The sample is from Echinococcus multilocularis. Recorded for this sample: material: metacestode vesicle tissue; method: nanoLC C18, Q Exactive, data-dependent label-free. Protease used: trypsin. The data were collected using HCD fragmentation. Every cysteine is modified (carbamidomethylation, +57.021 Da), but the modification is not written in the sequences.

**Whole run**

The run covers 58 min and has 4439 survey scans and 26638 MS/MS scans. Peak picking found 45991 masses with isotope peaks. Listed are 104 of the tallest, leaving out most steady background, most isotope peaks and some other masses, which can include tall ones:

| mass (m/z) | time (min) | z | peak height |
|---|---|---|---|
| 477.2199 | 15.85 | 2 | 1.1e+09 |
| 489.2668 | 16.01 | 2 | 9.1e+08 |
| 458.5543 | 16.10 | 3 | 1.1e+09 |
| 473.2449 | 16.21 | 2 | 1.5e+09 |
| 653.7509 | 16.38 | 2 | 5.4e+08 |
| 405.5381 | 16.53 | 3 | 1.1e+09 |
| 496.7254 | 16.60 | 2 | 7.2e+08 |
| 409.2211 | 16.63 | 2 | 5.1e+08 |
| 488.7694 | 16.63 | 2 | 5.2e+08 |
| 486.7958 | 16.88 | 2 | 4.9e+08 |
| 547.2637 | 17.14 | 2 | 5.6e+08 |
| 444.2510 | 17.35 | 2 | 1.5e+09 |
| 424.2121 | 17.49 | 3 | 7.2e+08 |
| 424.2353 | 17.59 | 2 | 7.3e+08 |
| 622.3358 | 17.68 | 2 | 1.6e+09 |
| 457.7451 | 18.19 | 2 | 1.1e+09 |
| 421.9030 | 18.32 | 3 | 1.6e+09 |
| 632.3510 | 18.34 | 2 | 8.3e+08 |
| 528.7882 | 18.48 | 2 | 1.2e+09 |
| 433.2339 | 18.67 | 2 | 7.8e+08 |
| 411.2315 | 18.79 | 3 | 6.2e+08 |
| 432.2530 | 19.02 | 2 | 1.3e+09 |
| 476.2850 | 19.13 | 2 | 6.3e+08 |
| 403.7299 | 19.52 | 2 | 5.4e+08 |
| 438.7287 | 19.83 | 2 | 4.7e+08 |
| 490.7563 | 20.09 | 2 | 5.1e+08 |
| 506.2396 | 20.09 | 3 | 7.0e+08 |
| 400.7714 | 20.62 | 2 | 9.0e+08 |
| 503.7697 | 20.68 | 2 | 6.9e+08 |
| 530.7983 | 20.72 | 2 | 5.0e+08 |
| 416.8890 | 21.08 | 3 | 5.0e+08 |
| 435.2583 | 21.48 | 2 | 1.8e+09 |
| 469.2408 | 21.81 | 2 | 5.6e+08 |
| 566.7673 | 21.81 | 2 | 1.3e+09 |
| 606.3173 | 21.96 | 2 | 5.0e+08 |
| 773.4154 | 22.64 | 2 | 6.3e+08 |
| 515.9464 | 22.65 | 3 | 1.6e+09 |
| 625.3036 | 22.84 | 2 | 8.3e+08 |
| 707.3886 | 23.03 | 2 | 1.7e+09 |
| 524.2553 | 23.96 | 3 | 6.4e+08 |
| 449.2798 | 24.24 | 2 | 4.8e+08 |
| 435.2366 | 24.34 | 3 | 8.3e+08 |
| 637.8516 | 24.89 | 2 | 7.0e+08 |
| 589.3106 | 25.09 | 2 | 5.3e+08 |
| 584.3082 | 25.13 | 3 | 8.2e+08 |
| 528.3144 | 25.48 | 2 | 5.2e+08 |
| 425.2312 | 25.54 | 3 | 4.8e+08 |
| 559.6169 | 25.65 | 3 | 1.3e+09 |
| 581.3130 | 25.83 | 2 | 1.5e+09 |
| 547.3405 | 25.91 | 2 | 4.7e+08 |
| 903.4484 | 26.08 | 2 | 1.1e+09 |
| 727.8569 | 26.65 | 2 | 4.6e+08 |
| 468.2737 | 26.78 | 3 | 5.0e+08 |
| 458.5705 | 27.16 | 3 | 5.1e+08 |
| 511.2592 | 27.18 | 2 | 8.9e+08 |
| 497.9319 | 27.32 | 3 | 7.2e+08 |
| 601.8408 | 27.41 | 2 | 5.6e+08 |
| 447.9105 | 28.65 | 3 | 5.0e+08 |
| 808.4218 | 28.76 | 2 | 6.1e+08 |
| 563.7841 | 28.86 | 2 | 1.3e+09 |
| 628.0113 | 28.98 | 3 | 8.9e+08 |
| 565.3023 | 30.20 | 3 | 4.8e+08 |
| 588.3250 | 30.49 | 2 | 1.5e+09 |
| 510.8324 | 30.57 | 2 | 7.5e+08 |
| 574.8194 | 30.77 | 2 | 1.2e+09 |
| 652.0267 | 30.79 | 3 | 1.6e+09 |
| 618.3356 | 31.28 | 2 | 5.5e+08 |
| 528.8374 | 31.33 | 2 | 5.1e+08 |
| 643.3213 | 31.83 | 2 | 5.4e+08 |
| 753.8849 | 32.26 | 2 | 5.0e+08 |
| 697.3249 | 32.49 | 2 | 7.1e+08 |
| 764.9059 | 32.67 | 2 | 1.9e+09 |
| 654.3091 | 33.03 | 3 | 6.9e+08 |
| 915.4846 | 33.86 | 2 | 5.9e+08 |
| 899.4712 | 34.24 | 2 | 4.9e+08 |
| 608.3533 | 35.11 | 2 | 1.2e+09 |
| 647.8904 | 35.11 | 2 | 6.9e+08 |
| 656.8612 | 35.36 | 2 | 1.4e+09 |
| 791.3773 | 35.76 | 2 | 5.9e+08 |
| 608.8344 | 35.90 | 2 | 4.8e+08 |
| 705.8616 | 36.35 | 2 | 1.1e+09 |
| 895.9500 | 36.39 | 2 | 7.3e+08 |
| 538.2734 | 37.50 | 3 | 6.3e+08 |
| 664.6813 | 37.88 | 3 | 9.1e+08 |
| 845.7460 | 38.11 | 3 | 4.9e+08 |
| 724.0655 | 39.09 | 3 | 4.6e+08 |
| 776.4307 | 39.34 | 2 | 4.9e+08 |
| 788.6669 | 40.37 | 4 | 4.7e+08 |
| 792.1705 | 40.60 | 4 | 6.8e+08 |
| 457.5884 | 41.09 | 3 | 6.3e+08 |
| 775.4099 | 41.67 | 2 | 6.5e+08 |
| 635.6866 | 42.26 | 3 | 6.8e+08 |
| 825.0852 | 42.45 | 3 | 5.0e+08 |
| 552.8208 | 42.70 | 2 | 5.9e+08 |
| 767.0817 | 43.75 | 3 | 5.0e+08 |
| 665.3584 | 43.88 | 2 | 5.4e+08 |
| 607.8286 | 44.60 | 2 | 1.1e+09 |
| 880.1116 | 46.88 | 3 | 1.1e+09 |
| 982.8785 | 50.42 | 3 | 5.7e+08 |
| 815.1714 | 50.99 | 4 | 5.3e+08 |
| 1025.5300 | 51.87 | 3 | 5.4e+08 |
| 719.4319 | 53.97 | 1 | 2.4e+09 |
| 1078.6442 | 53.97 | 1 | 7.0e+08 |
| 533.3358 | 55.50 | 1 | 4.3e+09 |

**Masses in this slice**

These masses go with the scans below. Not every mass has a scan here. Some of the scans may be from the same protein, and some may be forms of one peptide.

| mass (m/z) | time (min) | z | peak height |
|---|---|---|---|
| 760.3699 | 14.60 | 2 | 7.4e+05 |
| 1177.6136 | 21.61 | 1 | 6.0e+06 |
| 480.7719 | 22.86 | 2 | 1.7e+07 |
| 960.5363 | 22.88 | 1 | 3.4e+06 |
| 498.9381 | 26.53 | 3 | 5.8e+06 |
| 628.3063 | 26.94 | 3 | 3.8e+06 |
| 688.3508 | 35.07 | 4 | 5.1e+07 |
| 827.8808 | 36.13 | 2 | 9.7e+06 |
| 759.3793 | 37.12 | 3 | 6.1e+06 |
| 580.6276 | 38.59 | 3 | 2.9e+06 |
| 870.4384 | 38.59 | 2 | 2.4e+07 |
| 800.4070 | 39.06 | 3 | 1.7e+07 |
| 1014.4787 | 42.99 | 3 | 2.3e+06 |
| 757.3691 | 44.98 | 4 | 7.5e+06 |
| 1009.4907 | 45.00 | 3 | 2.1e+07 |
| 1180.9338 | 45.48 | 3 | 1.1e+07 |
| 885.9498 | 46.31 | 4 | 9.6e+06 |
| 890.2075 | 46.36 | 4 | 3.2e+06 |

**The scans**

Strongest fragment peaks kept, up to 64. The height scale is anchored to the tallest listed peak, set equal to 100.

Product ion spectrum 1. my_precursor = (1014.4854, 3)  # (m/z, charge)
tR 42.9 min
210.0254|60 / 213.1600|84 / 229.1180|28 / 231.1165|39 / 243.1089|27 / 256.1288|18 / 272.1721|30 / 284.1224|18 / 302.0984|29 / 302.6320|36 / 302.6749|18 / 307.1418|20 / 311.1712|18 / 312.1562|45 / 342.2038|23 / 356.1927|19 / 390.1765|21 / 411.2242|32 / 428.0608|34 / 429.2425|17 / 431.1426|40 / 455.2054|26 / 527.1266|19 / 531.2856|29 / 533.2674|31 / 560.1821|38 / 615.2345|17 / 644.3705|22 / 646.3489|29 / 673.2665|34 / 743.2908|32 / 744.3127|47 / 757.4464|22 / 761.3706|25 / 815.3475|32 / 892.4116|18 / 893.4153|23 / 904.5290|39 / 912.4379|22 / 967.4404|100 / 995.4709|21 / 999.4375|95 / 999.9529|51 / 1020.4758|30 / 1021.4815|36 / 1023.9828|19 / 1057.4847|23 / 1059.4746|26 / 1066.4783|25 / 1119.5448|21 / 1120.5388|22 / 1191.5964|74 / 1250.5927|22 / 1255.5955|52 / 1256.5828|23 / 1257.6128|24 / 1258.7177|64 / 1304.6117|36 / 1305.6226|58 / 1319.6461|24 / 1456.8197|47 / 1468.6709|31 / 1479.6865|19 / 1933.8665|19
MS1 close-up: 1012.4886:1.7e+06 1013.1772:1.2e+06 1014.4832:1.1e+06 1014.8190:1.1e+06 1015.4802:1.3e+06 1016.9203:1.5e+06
Ranked matches:
- LVESLFNQLPGYHCQPVM(ox)GAMYAFPR: 0.85
Matched peaks:
| m/z | ion |
|---|---|
| 213.16 | b2+ |
| 272.17 | y2+ |
| 342.20 | b3+ |
| 356.19 | int. NQL |
| 390.18 | int. FNQ |
| 411.22 | b4-H2O+ |
| 429.24 | b4+ |
| 455.21 | int. PGYH |
| 615.23 | int. PGYHC |
| 743.29 | int. PGYHCQ |
| 912.44 | y8+ |
| 967.44 | y17-CH4SO++ |
| 995.47 | y9-CH4SO+ |
| 999.44 | y17++ |
| 1059.47 | y9+ |
| 1120.54 | b20-H2O++ |
| 1191.60 | y11-CH4SO+ |
| 1250.59 | y21++ |
| 1255.60 | y11+ |
| 1479.69 | y13-CH4SO+ |

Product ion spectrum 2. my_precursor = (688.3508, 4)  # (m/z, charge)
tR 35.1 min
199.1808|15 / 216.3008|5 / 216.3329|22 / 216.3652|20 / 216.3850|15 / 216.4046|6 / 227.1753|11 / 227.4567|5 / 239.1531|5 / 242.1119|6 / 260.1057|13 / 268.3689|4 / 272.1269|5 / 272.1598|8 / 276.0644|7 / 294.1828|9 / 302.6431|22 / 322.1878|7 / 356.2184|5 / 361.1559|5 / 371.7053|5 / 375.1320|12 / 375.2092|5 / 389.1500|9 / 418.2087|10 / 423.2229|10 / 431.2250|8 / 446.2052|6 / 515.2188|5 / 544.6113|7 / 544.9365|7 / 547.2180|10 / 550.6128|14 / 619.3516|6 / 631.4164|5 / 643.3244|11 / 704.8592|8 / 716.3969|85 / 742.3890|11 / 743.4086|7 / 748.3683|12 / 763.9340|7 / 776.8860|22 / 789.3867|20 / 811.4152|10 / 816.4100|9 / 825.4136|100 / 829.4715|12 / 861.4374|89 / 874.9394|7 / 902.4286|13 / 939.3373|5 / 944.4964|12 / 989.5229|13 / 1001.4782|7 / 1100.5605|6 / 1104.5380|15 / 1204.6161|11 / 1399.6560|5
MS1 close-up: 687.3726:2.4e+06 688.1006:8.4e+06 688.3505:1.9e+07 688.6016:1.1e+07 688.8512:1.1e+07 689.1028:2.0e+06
Ranked matches:
- LLEETGVCVVPGSGFSQKPGTFHFR at M+1: 0.99
Matched peaks:
| m/z | ion |
|---|---|
| 199.18 | a2+ |
| 227.18 | b2+ |
| 242.11 | int. PGS |
| 260.11 | int. VC |
| 322.19 | y2+ |
| 356.22 | b3+ |
| 431.23 | y7++ |
| 446.21 | int. PGSGF |
| 550.61 | y15+++ |
| 643.32 | b6+ |
| 704.86 | y12++ |
| 742.39 | b7+ |
| 748.37 | y13++ |
| 776.89 | y14++ |
| 816.41 | y15-H2O++ |
| 825.41 | y15++ |
| 861.44 | y7+ |
| 874.94 | y16++ |
| 902.43 | b8+ |
| 989.52 | y8+ |
| 1001.48 | b9+ |
| 1100.56 | b10+ |
| 1204.62 | y10+ |

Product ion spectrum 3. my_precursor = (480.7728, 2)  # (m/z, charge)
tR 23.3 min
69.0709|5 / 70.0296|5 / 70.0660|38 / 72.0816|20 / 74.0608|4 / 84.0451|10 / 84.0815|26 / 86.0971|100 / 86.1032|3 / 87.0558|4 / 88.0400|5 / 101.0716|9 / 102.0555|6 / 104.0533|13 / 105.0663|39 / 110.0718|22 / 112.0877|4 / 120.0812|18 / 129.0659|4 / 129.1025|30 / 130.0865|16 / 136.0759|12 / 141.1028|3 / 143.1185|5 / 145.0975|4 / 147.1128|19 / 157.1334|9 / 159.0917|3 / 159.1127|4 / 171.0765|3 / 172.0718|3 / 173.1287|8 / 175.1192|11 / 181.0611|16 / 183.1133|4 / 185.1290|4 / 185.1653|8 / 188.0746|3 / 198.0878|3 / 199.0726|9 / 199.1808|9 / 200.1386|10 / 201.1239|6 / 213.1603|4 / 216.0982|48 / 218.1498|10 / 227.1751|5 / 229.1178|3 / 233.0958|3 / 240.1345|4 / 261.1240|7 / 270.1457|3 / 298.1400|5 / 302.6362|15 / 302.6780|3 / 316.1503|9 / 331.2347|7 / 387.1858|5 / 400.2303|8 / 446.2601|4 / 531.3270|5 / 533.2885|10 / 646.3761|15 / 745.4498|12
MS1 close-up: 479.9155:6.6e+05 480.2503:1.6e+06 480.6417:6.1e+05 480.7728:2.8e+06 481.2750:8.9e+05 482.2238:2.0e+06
Ranked matches:
- SQVLSDLAK: 0.99
Matched peaks:
| m/z | ion |
|---|---|
| 72.08 | immonium V |
| 84.05 | immonium Q-NH3 |
| 84.08 | immonium K-NH3 |
| 86.10 | immonium L/I |
| 88.04 | immonium D |
| 101.07 | immonium Q |
| 129.10 | y1-H2O+ |
| 130.09 | y1-NH3+ |
| 147.11 | y1+ |
| 198.09 | b2-H2O+ |
| 199.07 | b2-NH3+ |
| 200.14 | y2-H2O+ |
| 201.12 | y2-NH3+ |
| 216.10 | b2+ |
| 218.15 | y2+ |
| 298.14 | b3-NH3+ |
| 316.15 | int. LSD |
| 331.23 | y3+ |
| 387.19 | int. SDLA |
| 446.26 | y4+ |
| 533.29 | y5+ |
| 646.38 | y6+ |
| 745.45 | y7+ |

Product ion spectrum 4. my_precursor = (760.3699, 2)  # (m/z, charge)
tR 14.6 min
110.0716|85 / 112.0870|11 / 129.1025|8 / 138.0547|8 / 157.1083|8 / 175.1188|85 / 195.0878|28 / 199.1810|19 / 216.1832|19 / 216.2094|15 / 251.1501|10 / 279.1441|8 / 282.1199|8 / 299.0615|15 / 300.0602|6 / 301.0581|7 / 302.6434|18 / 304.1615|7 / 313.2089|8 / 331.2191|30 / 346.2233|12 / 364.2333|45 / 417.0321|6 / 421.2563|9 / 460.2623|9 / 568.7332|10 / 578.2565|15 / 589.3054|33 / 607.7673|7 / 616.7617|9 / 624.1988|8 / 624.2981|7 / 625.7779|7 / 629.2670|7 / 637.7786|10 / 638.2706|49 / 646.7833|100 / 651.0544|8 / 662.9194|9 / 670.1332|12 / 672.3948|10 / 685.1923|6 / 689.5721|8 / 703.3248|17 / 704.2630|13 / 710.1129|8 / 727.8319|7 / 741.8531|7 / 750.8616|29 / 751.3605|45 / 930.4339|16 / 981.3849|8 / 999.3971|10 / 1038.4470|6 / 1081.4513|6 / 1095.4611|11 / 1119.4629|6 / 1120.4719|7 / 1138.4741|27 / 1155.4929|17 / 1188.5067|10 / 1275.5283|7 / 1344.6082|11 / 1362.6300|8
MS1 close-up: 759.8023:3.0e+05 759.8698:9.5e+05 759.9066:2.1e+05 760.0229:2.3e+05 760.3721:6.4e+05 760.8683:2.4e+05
Ranked matches: unidentified

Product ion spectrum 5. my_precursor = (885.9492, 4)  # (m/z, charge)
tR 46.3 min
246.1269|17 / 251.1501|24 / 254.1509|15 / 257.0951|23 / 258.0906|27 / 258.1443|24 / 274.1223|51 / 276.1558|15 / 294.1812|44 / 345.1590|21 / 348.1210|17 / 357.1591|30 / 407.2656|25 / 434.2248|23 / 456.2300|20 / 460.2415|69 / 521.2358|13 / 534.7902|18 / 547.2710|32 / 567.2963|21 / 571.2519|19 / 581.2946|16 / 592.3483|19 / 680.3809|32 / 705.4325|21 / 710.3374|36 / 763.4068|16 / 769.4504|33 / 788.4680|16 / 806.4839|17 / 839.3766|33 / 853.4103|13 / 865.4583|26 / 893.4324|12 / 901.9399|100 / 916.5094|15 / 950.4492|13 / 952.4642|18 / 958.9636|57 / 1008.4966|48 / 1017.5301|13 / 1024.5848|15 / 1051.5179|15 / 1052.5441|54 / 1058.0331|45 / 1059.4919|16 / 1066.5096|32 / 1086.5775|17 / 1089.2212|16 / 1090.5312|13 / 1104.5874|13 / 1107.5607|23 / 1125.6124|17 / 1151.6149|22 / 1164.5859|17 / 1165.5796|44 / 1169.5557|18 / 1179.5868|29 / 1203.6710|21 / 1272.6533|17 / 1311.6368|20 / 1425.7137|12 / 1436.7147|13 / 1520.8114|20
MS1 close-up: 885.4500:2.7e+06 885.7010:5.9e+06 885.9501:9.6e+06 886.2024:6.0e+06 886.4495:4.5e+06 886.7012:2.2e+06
Ranked matches:
- LCPPVLGQLTMDVVVNPPRPGEPSFEQFSAEK at M+2: 0.90
Matched peaks:
| m/z | ion |
|---|---|
| 246.13 | a2+ |
| 258.14 | y2-H2O+ |
| 274.12 | b2+ |
| 276.16 | y2+ |
| 294.18 | int. PPV |
| 348.12 | int. TMD |
| 407.27 | int. PPVL |
| 434.22 | y4+ |
| 567.30 | b5+ |
| 581.29 | y5+ |
| 592.35 | int. PPVLGQ |
| 680.38 | b6+ |
| 853.41 | y15++ |
| 865.46 | b8+ |
| 893.43 | y16-NH3++ |
| 901.94 | y16++ |
| 950.45 | y17-NH3++ |
| 958.96 | y17++ |
| 1008.50 | y18++ |
| 1058.03 | y19++ |
| 1089.22 | y30+++ |
| 1107.56 | y20++ |
| 1169.56 | y10+ |

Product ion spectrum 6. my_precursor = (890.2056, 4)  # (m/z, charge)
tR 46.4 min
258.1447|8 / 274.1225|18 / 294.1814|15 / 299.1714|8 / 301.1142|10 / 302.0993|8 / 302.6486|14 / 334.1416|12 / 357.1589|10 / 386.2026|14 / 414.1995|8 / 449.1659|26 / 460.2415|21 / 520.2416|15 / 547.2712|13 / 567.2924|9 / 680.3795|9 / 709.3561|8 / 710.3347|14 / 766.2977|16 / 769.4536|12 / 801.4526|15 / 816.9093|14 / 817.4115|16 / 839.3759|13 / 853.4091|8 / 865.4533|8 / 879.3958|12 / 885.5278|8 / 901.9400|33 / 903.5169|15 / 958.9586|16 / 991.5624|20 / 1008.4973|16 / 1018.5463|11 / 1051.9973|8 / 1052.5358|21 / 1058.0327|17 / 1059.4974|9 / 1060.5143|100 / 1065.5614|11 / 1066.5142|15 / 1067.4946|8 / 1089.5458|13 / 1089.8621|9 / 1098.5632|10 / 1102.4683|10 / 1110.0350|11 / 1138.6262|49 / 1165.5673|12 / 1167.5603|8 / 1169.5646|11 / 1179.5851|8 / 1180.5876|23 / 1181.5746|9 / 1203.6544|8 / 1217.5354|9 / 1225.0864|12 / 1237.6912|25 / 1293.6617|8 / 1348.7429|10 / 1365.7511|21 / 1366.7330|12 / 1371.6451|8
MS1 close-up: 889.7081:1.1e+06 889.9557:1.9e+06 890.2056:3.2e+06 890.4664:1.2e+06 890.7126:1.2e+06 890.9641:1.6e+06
Ranked matches:
- LCPPVLGQLTM(ox)DVVVNPPRPGEPSFEQFSAEK at M+3: 0.90
Matched peaks:
| m/z | ion |
|---|---|
| 258.14 | y2-H2O+ |
| 274.12 | b2+ |
| 567.29 | b5+ |
| 680.38 | b6+ |
| 709.36 | y6+ |
| 853.41 | y15++ |
| 865.45 | b8+ |
| 901.94 | y16++ |
| 958.96 | y17++ |
| 1008.50 | y18++ |
| 1058.03 | y19++ |
| 1098.56 | y20-H2O++ |
| 1169.56 | y10+ |

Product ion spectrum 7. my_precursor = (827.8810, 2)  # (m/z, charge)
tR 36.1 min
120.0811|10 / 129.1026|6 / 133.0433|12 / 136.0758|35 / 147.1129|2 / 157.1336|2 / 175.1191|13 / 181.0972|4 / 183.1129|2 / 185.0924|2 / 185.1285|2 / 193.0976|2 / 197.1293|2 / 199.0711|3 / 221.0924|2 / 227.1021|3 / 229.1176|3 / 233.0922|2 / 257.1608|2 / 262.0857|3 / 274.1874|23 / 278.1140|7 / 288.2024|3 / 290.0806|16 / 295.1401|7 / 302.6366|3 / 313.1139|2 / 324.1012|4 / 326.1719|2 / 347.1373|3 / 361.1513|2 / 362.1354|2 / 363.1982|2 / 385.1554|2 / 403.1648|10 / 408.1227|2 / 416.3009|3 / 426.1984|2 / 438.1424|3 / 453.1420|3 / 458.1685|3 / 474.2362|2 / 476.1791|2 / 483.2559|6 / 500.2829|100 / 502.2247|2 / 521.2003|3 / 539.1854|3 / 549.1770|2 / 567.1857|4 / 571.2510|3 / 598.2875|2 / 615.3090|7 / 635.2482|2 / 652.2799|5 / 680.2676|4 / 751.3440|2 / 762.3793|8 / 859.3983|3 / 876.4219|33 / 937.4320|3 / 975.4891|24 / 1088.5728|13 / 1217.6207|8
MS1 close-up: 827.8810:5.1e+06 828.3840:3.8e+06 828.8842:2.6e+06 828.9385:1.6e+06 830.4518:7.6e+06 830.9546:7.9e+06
Ranked matches:
- GGYCELVNFDPEVR: 0.99
Matched peaks:
| m/z | ion |
|---|---|
| 120.08 | immonium F |
| 133.04 | immonium C(cam) |
| 136.08 | immonium Y |
| 175.12 | y1+ |
| 193.10 | int. GY-CO |
| 221.09 | int. GY |
| 227.10 | int. PE |
| 229.12 | int. EV |
| 257.16 | y2-NH3+ |
| 262.09 | int. CE-CO |
| 274.19 | y2+ |
| 278.11 | b3+ |
| 290.08 | int. CE |
| 324.10 | int. YC |
| 326.17 | int. PEV |
| 385.16 | int. CEL-H2O |
| 403.16 | int. CEL |
| 438.14 | b4+ |
| 453.14 | int. YCE |
| 483.26 | y4-NH3+ |
| 500.28 | y4+ |
| 549.18 | b5-H2O+ |
| 567.19 | b5+ |
| 598.29 | y5-NH3+ |
| 615.31 | y5+ |
| 652.28 | a6+ |
| 680.27 | b6+ |
| 762.38 | y6+ |
| 859.40 | y7-NH3+ |
| 876.42 | y7+ |
| 975.49 | y8+ |
| 1088.57 | y9+ |
| 1217.62 | y10+ |

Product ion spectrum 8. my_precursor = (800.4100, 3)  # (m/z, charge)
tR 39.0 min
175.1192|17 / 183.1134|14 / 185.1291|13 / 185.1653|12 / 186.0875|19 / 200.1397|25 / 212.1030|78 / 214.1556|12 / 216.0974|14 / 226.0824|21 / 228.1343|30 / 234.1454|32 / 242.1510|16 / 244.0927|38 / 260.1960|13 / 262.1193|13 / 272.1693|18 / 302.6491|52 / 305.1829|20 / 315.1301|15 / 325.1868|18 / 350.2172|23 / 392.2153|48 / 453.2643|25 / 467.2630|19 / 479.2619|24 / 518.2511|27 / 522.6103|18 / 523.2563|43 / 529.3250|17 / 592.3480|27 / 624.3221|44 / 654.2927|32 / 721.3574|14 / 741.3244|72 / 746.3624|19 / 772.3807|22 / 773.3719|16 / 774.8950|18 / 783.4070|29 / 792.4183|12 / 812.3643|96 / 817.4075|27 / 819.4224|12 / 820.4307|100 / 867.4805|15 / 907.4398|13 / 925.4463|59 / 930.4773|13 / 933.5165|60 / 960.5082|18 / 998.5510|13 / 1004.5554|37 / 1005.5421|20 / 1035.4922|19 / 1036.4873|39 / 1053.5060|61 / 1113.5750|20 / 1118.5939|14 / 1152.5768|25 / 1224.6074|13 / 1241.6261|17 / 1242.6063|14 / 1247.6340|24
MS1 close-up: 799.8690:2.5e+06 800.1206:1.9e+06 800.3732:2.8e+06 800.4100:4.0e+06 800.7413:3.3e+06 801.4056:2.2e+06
Ranked matches:
- VLHELGGNIANEVQLASMMSASK: 0.99
Matched peaks:
| m/z | ion |
|---|---|
| 185.13 | int. IA |
| 185.17 | a2+ |
| 186.09 | int. AN |
| 200.14 | int. NI-CO |
| 214.16 | int. QL-CO |
| 216.10 | int. NE-CO |
| 226.08 | int. NE-H2O |
| 228.13 | int. NI |
| 234.15 | y2+ |
| 242.15 | int. QL |
| 244.09 | int. NE |
| 305.18 | y3+ |
| 315.13 | int. ANE |
| 325.19 | b6++ |
| 350.22 | b3+ |
| 392.22 | y4+ |
| 467.26 | b9++ |
| 479.26 | b4+ |
| 518.25 | y10-H2O++ |
| 523.26 | y5+ |
| 592.35 | b5+ |
| 624.32 | b12++ |
| 654.29 | y6+ |
| 741.32 | y7+ |
| 812.36 | y8+ |
| 820.43 | b8+ |
| 907.44 | y9-H2O+ |
| 925.45 | y9+ |
| 930.48 | b18-NH3++ |
| 933.52 | b9+ |
| 1004.56 | b10+ |
| 1035.49 | y10-H2O+ |
| 1036.49 | y10-NH3+ |
| 1053.51 | y10+ |
| 1118.59 | b11+ |
| 1152.58 | y11+ |
| 1247.63 | b12+ |

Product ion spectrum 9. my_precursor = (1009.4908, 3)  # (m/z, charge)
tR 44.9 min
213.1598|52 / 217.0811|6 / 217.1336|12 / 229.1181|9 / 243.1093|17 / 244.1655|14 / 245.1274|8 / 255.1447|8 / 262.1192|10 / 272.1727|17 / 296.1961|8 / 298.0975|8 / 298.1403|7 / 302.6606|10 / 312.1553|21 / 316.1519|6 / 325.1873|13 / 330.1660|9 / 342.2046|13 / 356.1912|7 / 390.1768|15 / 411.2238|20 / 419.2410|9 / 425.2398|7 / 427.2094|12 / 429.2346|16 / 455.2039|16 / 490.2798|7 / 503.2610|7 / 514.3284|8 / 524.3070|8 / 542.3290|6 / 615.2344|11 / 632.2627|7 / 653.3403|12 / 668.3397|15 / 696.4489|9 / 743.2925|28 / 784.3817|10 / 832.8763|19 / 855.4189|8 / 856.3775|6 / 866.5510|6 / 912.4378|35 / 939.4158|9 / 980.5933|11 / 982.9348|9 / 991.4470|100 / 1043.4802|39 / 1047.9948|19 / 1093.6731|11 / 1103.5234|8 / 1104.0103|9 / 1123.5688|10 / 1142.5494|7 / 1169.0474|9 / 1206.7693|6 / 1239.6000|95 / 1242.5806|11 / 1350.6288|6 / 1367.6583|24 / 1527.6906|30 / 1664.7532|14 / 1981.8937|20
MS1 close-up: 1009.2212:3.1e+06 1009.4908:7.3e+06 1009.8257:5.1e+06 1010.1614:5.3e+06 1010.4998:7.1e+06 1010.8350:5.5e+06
Ranked matches:
- LVESLFNQLPGYHCQPVMGAMYAFPR at M+1: 0.99
Matched peaks:
| m/z | ion |
|---|---|
| 213.16 | b2+ |
| 217.08 | int. ES |
| 217.13 | int. FP-CO |
| 229.12 | int. VE |
| 243.11 | int. NQ |
| 245.13 | int. FP |
| 255.14 | y2-NH3+ |
| 262.12 | int. FN |
| 272.17 | y2+ |
| 298.10 | int. HC |
| 298.14 | int. VES-H2O |
| 312.16 | int. ESL-H2O |
| 316.15 | int. VES |
| 325.19 | int. QPV |
| 330.17 | int. ESL |
| 342.20 | b3+ |
| 356.19 | int. NQL |
| 390.18 | int. FNQ |
| 411.22 | b4-H2O+ |
| 419.24 | y3+ |
| 429.23 | b4+ |
| 455.20 | int. PGYH |
| 490.28 | y4+ |
| 503.26 | int. LFNQ |
| 524.31 | b5-H2O+ |
| 615.23 | int. PGYHC |
| 653.34 | y5+ |
| 743.29 | int. PGYHCQ |
| 784.38 | y6+ |
| 832.88 | y14++ |
| 855.42 | y7+ |
| 912.44 | y8+ |
| 982.93 | y17-NH3++ |
| 991.45 | y17++ |
| 1043.48 | y9+ |
| 1047.99 | y18++ |
| 1142.55 | y10+ |
| 1169.05 | y20++ |
| 1239.60 | y11+ |
| 1242.58 | y21++ |
| 1350.63 | y12-NH3+ |
| 1367.66 | y12+ |
| 1527.69 | y13+ |
| 1664.75 | y14+ |
| 1981.89 | y17+ |

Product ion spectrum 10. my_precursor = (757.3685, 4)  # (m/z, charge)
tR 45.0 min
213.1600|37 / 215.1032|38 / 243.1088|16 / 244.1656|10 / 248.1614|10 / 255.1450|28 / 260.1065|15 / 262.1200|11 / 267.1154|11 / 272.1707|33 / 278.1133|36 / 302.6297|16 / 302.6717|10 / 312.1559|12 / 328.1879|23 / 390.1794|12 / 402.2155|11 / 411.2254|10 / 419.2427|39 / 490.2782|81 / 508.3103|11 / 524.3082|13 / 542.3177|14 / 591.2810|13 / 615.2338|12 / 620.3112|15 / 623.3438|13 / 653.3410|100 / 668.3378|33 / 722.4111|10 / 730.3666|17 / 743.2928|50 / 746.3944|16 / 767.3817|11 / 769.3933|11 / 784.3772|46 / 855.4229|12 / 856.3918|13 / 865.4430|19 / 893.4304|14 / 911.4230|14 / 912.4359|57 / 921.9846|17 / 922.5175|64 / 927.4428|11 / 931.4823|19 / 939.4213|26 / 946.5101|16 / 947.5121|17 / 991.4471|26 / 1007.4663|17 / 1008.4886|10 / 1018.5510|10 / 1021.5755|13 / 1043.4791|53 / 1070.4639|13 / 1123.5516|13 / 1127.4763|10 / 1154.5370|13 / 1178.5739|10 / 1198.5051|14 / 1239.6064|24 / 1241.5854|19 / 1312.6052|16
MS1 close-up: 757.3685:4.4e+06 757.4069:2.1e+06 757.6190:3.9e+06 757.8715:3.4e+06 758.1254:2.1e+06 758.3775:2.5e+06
Ranked matches:
- LVESLFNQLPGYHCQPVMGAMYAFPR at M+1: 0.98
Matched peaks:
| m/z | ion |
|---|---|
| 213.16 | b2+ |
| 243.11 | int. NQ |
| 255.15 | y2-NH3+ |
| 260.11 | int. MGA |
| 262.12 | int. FN |
| 272.17 | y2+ |
| 390.18 | int. FNQ |
| 402.22 | y3-NH3+ |
| 411.23 | b4-H2O+ |
| 419.24 | y3+ |
| 490.28 | y4+ |
| 524.31 | b5-H2O+ |
| 542.32 | b5+ |
| 615.23 | int. PGYHC |
| 620.31 | y11++ |
| 653.34 | y5+ |
| 743.29 | int. PGYHCQ |
| 784.38 | y6+ |
| 855.42 | y7+ |
| 912.44 | y8+ |
| 931.48 | b8+ |
| 991.45 | y17++ |
| 1043.48 | y9+ |
| 1239.61 | y11+ |

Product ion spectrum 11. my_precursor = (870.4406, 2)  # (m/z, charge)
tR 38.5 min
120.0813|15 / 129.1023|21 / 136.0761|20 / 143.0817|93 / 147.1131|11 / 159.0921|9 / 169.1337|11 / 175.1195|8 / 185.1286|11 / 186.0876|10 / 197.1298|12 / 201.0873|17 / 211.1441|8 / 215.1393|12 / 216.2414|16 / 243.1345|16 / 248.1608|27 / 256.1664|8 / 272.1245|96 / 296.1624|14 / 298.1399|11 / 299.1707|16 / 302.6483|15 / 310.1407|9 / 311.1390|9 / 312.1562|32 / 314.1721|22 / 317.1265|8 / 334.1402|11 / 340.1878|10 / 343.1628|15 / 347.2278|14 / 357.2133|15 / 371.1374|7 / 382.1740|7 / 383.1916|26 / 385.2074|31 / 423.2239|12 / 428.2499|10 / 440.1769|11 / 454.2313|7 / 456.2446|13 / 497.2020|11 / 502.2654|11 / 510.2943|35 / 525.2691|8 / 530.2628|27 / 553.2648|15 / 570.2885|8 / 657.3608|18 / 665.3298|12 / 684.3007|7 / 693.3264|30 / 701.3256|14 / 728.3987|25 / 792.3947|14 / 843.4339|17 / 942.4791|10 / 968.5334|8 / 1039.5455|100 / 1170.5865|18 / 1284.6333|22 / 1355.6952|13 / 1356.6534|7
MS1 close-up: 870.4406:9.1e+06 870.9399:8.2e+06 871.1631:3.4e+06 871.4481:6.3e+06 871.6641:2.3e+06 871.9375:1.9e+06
Ranked matches:
- AAELANMPVDAFYVTK: 0.99
Matched peaks:
| m/z | ion |
|---|---|
| 120.08 | immonium F |
| 129.10 | y1-H2O+ |
| 136.08 | immonium Y |
| 143.08 | b2+ |
| 147.11 | y1+ |
| 169.13 | int. PV-CO |
| 185.13 | int. LA |
| 186.09 | int. AN |
| 197.13 | int. PV |
| 201.09 | int. AE |
| 215.14 | int. EL-CO |
| 243.13 | int. EL |
| 248.16 | y2+ |
| 272.12 | b3+ |
| 296.16 | int. AEL-H2O |
| 299.17 | int. LAN |
| 311.14 | int. FY |
| 312.16 | int. PVD |
| 314.17 | int. AEL |
| 317.13 | int. ANM |
| 334.14 | int. DAF |
| 347.23 | y3+ |
| 357.21 | a4+ |
| 382.17 | int. AFY |
| 383.19 | int. PVDA |
| 385.21 | b4+ |
| 428.25 | a5+ |
| 456.24 | b5+ |
| 497.20 | int. DAFY |
| 510.29 | y4+ |
| 530.26 | int. PVDAF |
| 553.26 | b6-NH3+ |
| 570.29 | b6+ |
| 657.36 | y5+ |
| 684.30 | b7-NH3+ |
| 693.33 | int. PVDAFY |
| 701.33 | b7+ |
| 728.40 | y6+ |
| 843.43 | y7+ |
| 1039.55 | y9+ |
| 1170.59 | y10+ |
| 1284.63 | y11+ |

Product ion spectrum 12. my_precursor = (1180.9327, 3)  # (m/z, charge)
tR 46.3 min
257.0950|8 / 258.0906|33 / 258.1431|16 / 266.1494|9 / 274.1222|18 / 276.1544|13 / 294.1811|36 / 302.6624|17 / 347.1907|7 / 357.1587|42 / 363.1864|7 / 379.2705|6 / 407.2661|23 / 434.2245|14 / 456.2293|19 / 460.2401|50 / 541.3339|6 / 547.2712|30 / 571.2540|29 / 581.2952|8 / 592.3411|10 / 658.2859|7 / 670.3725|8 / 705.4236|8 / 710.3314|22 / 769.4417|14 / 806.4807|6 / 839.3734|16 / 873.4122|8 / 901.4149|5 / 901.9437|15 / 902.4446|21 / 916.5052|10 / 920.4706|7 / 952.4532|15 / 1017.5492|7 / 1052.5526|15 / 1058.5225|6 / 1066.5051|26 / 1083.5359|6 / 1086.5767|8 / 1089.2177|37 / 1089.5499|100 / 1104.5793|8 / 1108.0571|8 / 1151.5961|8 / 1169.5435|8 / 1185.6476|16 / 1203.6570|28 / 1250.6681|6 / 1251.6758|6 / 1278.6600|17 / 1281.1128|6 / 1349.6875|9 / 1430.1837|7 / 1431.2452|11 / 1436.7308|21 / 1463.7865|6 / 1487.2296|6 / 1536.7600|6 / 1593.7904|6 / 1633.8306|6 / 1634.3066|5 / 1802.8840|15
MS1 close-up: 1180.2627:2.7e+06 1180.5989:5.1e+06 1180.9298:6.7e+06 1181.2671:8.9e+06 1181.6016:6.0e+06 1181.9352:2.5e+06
Ranked matches:
- LCPPVLGQLTMDVVVN(deam)PPRPGEPSFEQFSAEK at M+1: 0.50
- LCPPVLGQLTMDVVVNPPRPGEPSFEQFSAEK at M+2: 0.25
- LCPPVLGQLTMDVVVNPPRPGEPSFEQ(deam)FSAEK at M+1: 0.15
The extra dalton could be deamidation or an isotope peak.
Matched peaks, taking the likeliest candidate:
| m/z | ion |
|---|---|
| 258.14 | y2-H2O+ |
| 274.12 | b2+ |
| 276.15 | y2+ |
| 347.19 | y3+ |
| 434.22 | y4+ |
| 581.30 | y5+ |
| 901.94 | y16++ |
| 902.44 | y16++ isotope |
| 1058.52 | y19++ |
| 1089.55 | y30+++ |
| 1108.06 | y20++ |
| 1169.54 | y10+ |
| 1487.23 | y27++ |
| 1536.76 | y28++ |
| 1633.83 | y30++ |
| 1802.88 | y16+ |
Probably co-isolated: LGIKEEVFTSVPCVVDSSGVSAVINLEYSPSEK [z=3] - y3+ 363.19, y4+ 460.24, b5+ 541.33, y5+ 547.27, b6+ 670.37, y6+ 710.33, b7+ 769.44, y7+ 839.37, y9+ 1066.51, b11+ 1203.66, y11+ 1278.66, y12+ 1349.69, y13+ 1436.73

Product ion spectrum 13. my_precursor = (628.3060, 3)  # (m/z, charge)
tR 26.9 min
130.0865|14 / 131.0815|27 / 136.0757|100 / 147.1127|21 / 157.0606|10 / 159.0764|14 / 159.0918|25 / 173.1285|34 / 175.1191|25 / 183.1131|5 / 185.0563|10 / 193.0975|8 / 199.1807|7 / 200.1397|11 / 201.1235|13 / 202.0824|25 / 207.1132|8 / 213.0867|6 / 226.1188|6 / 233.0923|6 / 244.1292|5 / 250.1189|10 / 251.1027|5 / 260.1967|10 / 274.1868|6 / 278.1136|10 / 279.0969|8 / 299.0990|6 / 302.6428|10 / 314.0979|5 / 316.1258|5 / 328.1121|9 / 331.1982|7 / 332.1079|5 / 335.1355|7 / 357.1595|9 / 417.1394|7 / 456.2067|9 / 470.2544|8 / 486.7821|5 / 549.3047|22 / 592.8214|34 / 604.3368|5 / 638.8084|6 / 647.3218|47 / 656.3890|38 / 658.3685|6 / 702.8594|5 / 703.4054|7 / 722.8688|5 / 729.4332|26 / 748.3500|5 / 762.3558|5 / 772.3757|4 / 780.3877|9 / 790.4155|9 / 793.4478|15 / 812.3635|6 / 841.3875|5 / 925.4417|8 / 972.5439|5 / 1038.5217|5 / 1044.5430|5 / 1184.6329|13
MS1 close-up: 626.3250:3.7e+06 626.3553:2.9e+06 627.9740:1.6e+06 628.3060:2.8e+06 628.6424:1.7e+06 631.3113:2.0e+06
Ranked matches:
- SNNYGYPDDKPCVILK: 0.99
Matched peaks:
| m/z | ion |
|---|---|
| 130.09 | y1-NH3+ |
| 136.08 | immonium Y |
| 147.11 | y1+ |
| 185.06 | b2-NH3+ |
| 202.08 | b2+ |
| 260.20 | y2+ |
| 299.10 | b3-NH3+ |
| 316.13 | b3+ |
| 328.11 | int. PDD |
| 335.14 | int. NYG |
| 357.16 | int. PCV |
| 456.21 | int. PDDK |
| 486.78 | y8++ |
| 592.82 | y10++ |
| 702.86 | y12++ |
| 729.43 | y6+ |
| 812.36 | b14++ |
| 1184.63 | y10+ |

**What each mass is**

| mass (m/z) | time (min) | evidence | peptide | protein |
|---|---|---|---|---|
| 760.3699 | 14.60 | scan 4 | no label | - |
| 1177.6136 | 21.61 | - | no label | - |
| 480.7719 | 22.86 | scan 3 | SQVLSDLAK | alanine transaminase (A0A068Y5S3) |
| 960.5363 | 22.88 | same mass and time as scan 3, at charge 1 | SQVLSDLAK | alanine transaminase (A0A068Y5S3) |
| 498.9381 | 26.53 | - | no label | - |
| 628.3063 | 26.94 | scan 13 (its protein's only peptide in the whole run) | SNNYGYPDDKPCVILK | Sodium:potassium dependent atpase beta subunit (A0A068XXJ4) (rests on one peptide) |
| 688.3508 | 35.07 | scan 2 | LLEETGVCVVPGSGFSQKPGTFHFR at M+1 | alanine transaminase (A0A068Y5S3) |
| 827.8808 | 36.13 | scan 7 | GGYCELVNFDPEVR | alanine transaminase (A0A068Y5S3) |
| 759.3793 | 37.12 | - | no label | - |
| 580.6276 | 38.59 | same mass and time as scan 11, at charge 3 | AAELANMPVDAFYVTK | alanine transaminase (A0A068Y5S3) |
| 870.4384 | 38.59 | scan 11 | AAELANMPVDAFYVTK | alanine transaminase (A0A068Y5S3) |
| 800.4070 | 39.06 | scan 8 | VLHELGGNIANEVQLASMMSASK | alanine transaminase (A0A068Y5S3) |
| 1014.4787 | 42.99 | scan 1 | LVESLFNQLPGYHCQPVM(ox)GAMYAFPR | alanine transaminase (A0A068Y5S3) |
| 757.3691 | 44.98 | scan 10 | LVESLFNQLPGYHCQPVMGAMYAFPR at M+1 | alanine transaminase (A0A068Y5S3) |
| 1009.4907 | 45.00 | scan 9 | LVESLFNQLPGYHCQPVMGAMYAFPR at M+1 | alanine transaminase (A0A068Y5S3) |
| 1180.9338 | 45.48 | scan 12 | LCPPVLGQLTMDVVVN(deam)PPRPGEPSFEQFSAEK at M+1 (uncertain) | alanine transaminase (A0A068Y5S3) |
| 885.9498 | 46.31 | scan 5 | LCPPVLGQLTMDVVVNPPRPGEPSFEQFSAEK at M+2 | alanine transaminase (A0A068Y5S3) |
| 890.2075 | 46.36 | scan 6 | LCPPVLGQLTM(ox)DVVVNPPRPGEPSFEQFSAEK at M+3 | alanine transaminase (A0A068Y5S3) |

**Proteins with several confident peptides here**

- Scans 1, 2, 3, 5, 6, 7, 8, 9, 10, 11 and 12: 7 peptides of alanine transaminase (EmuJ_000475400, A0A068Y5S3). These scans cover residues 299-321, 331-344, 355-395, 399-424 and 434-474 of its 539 residues.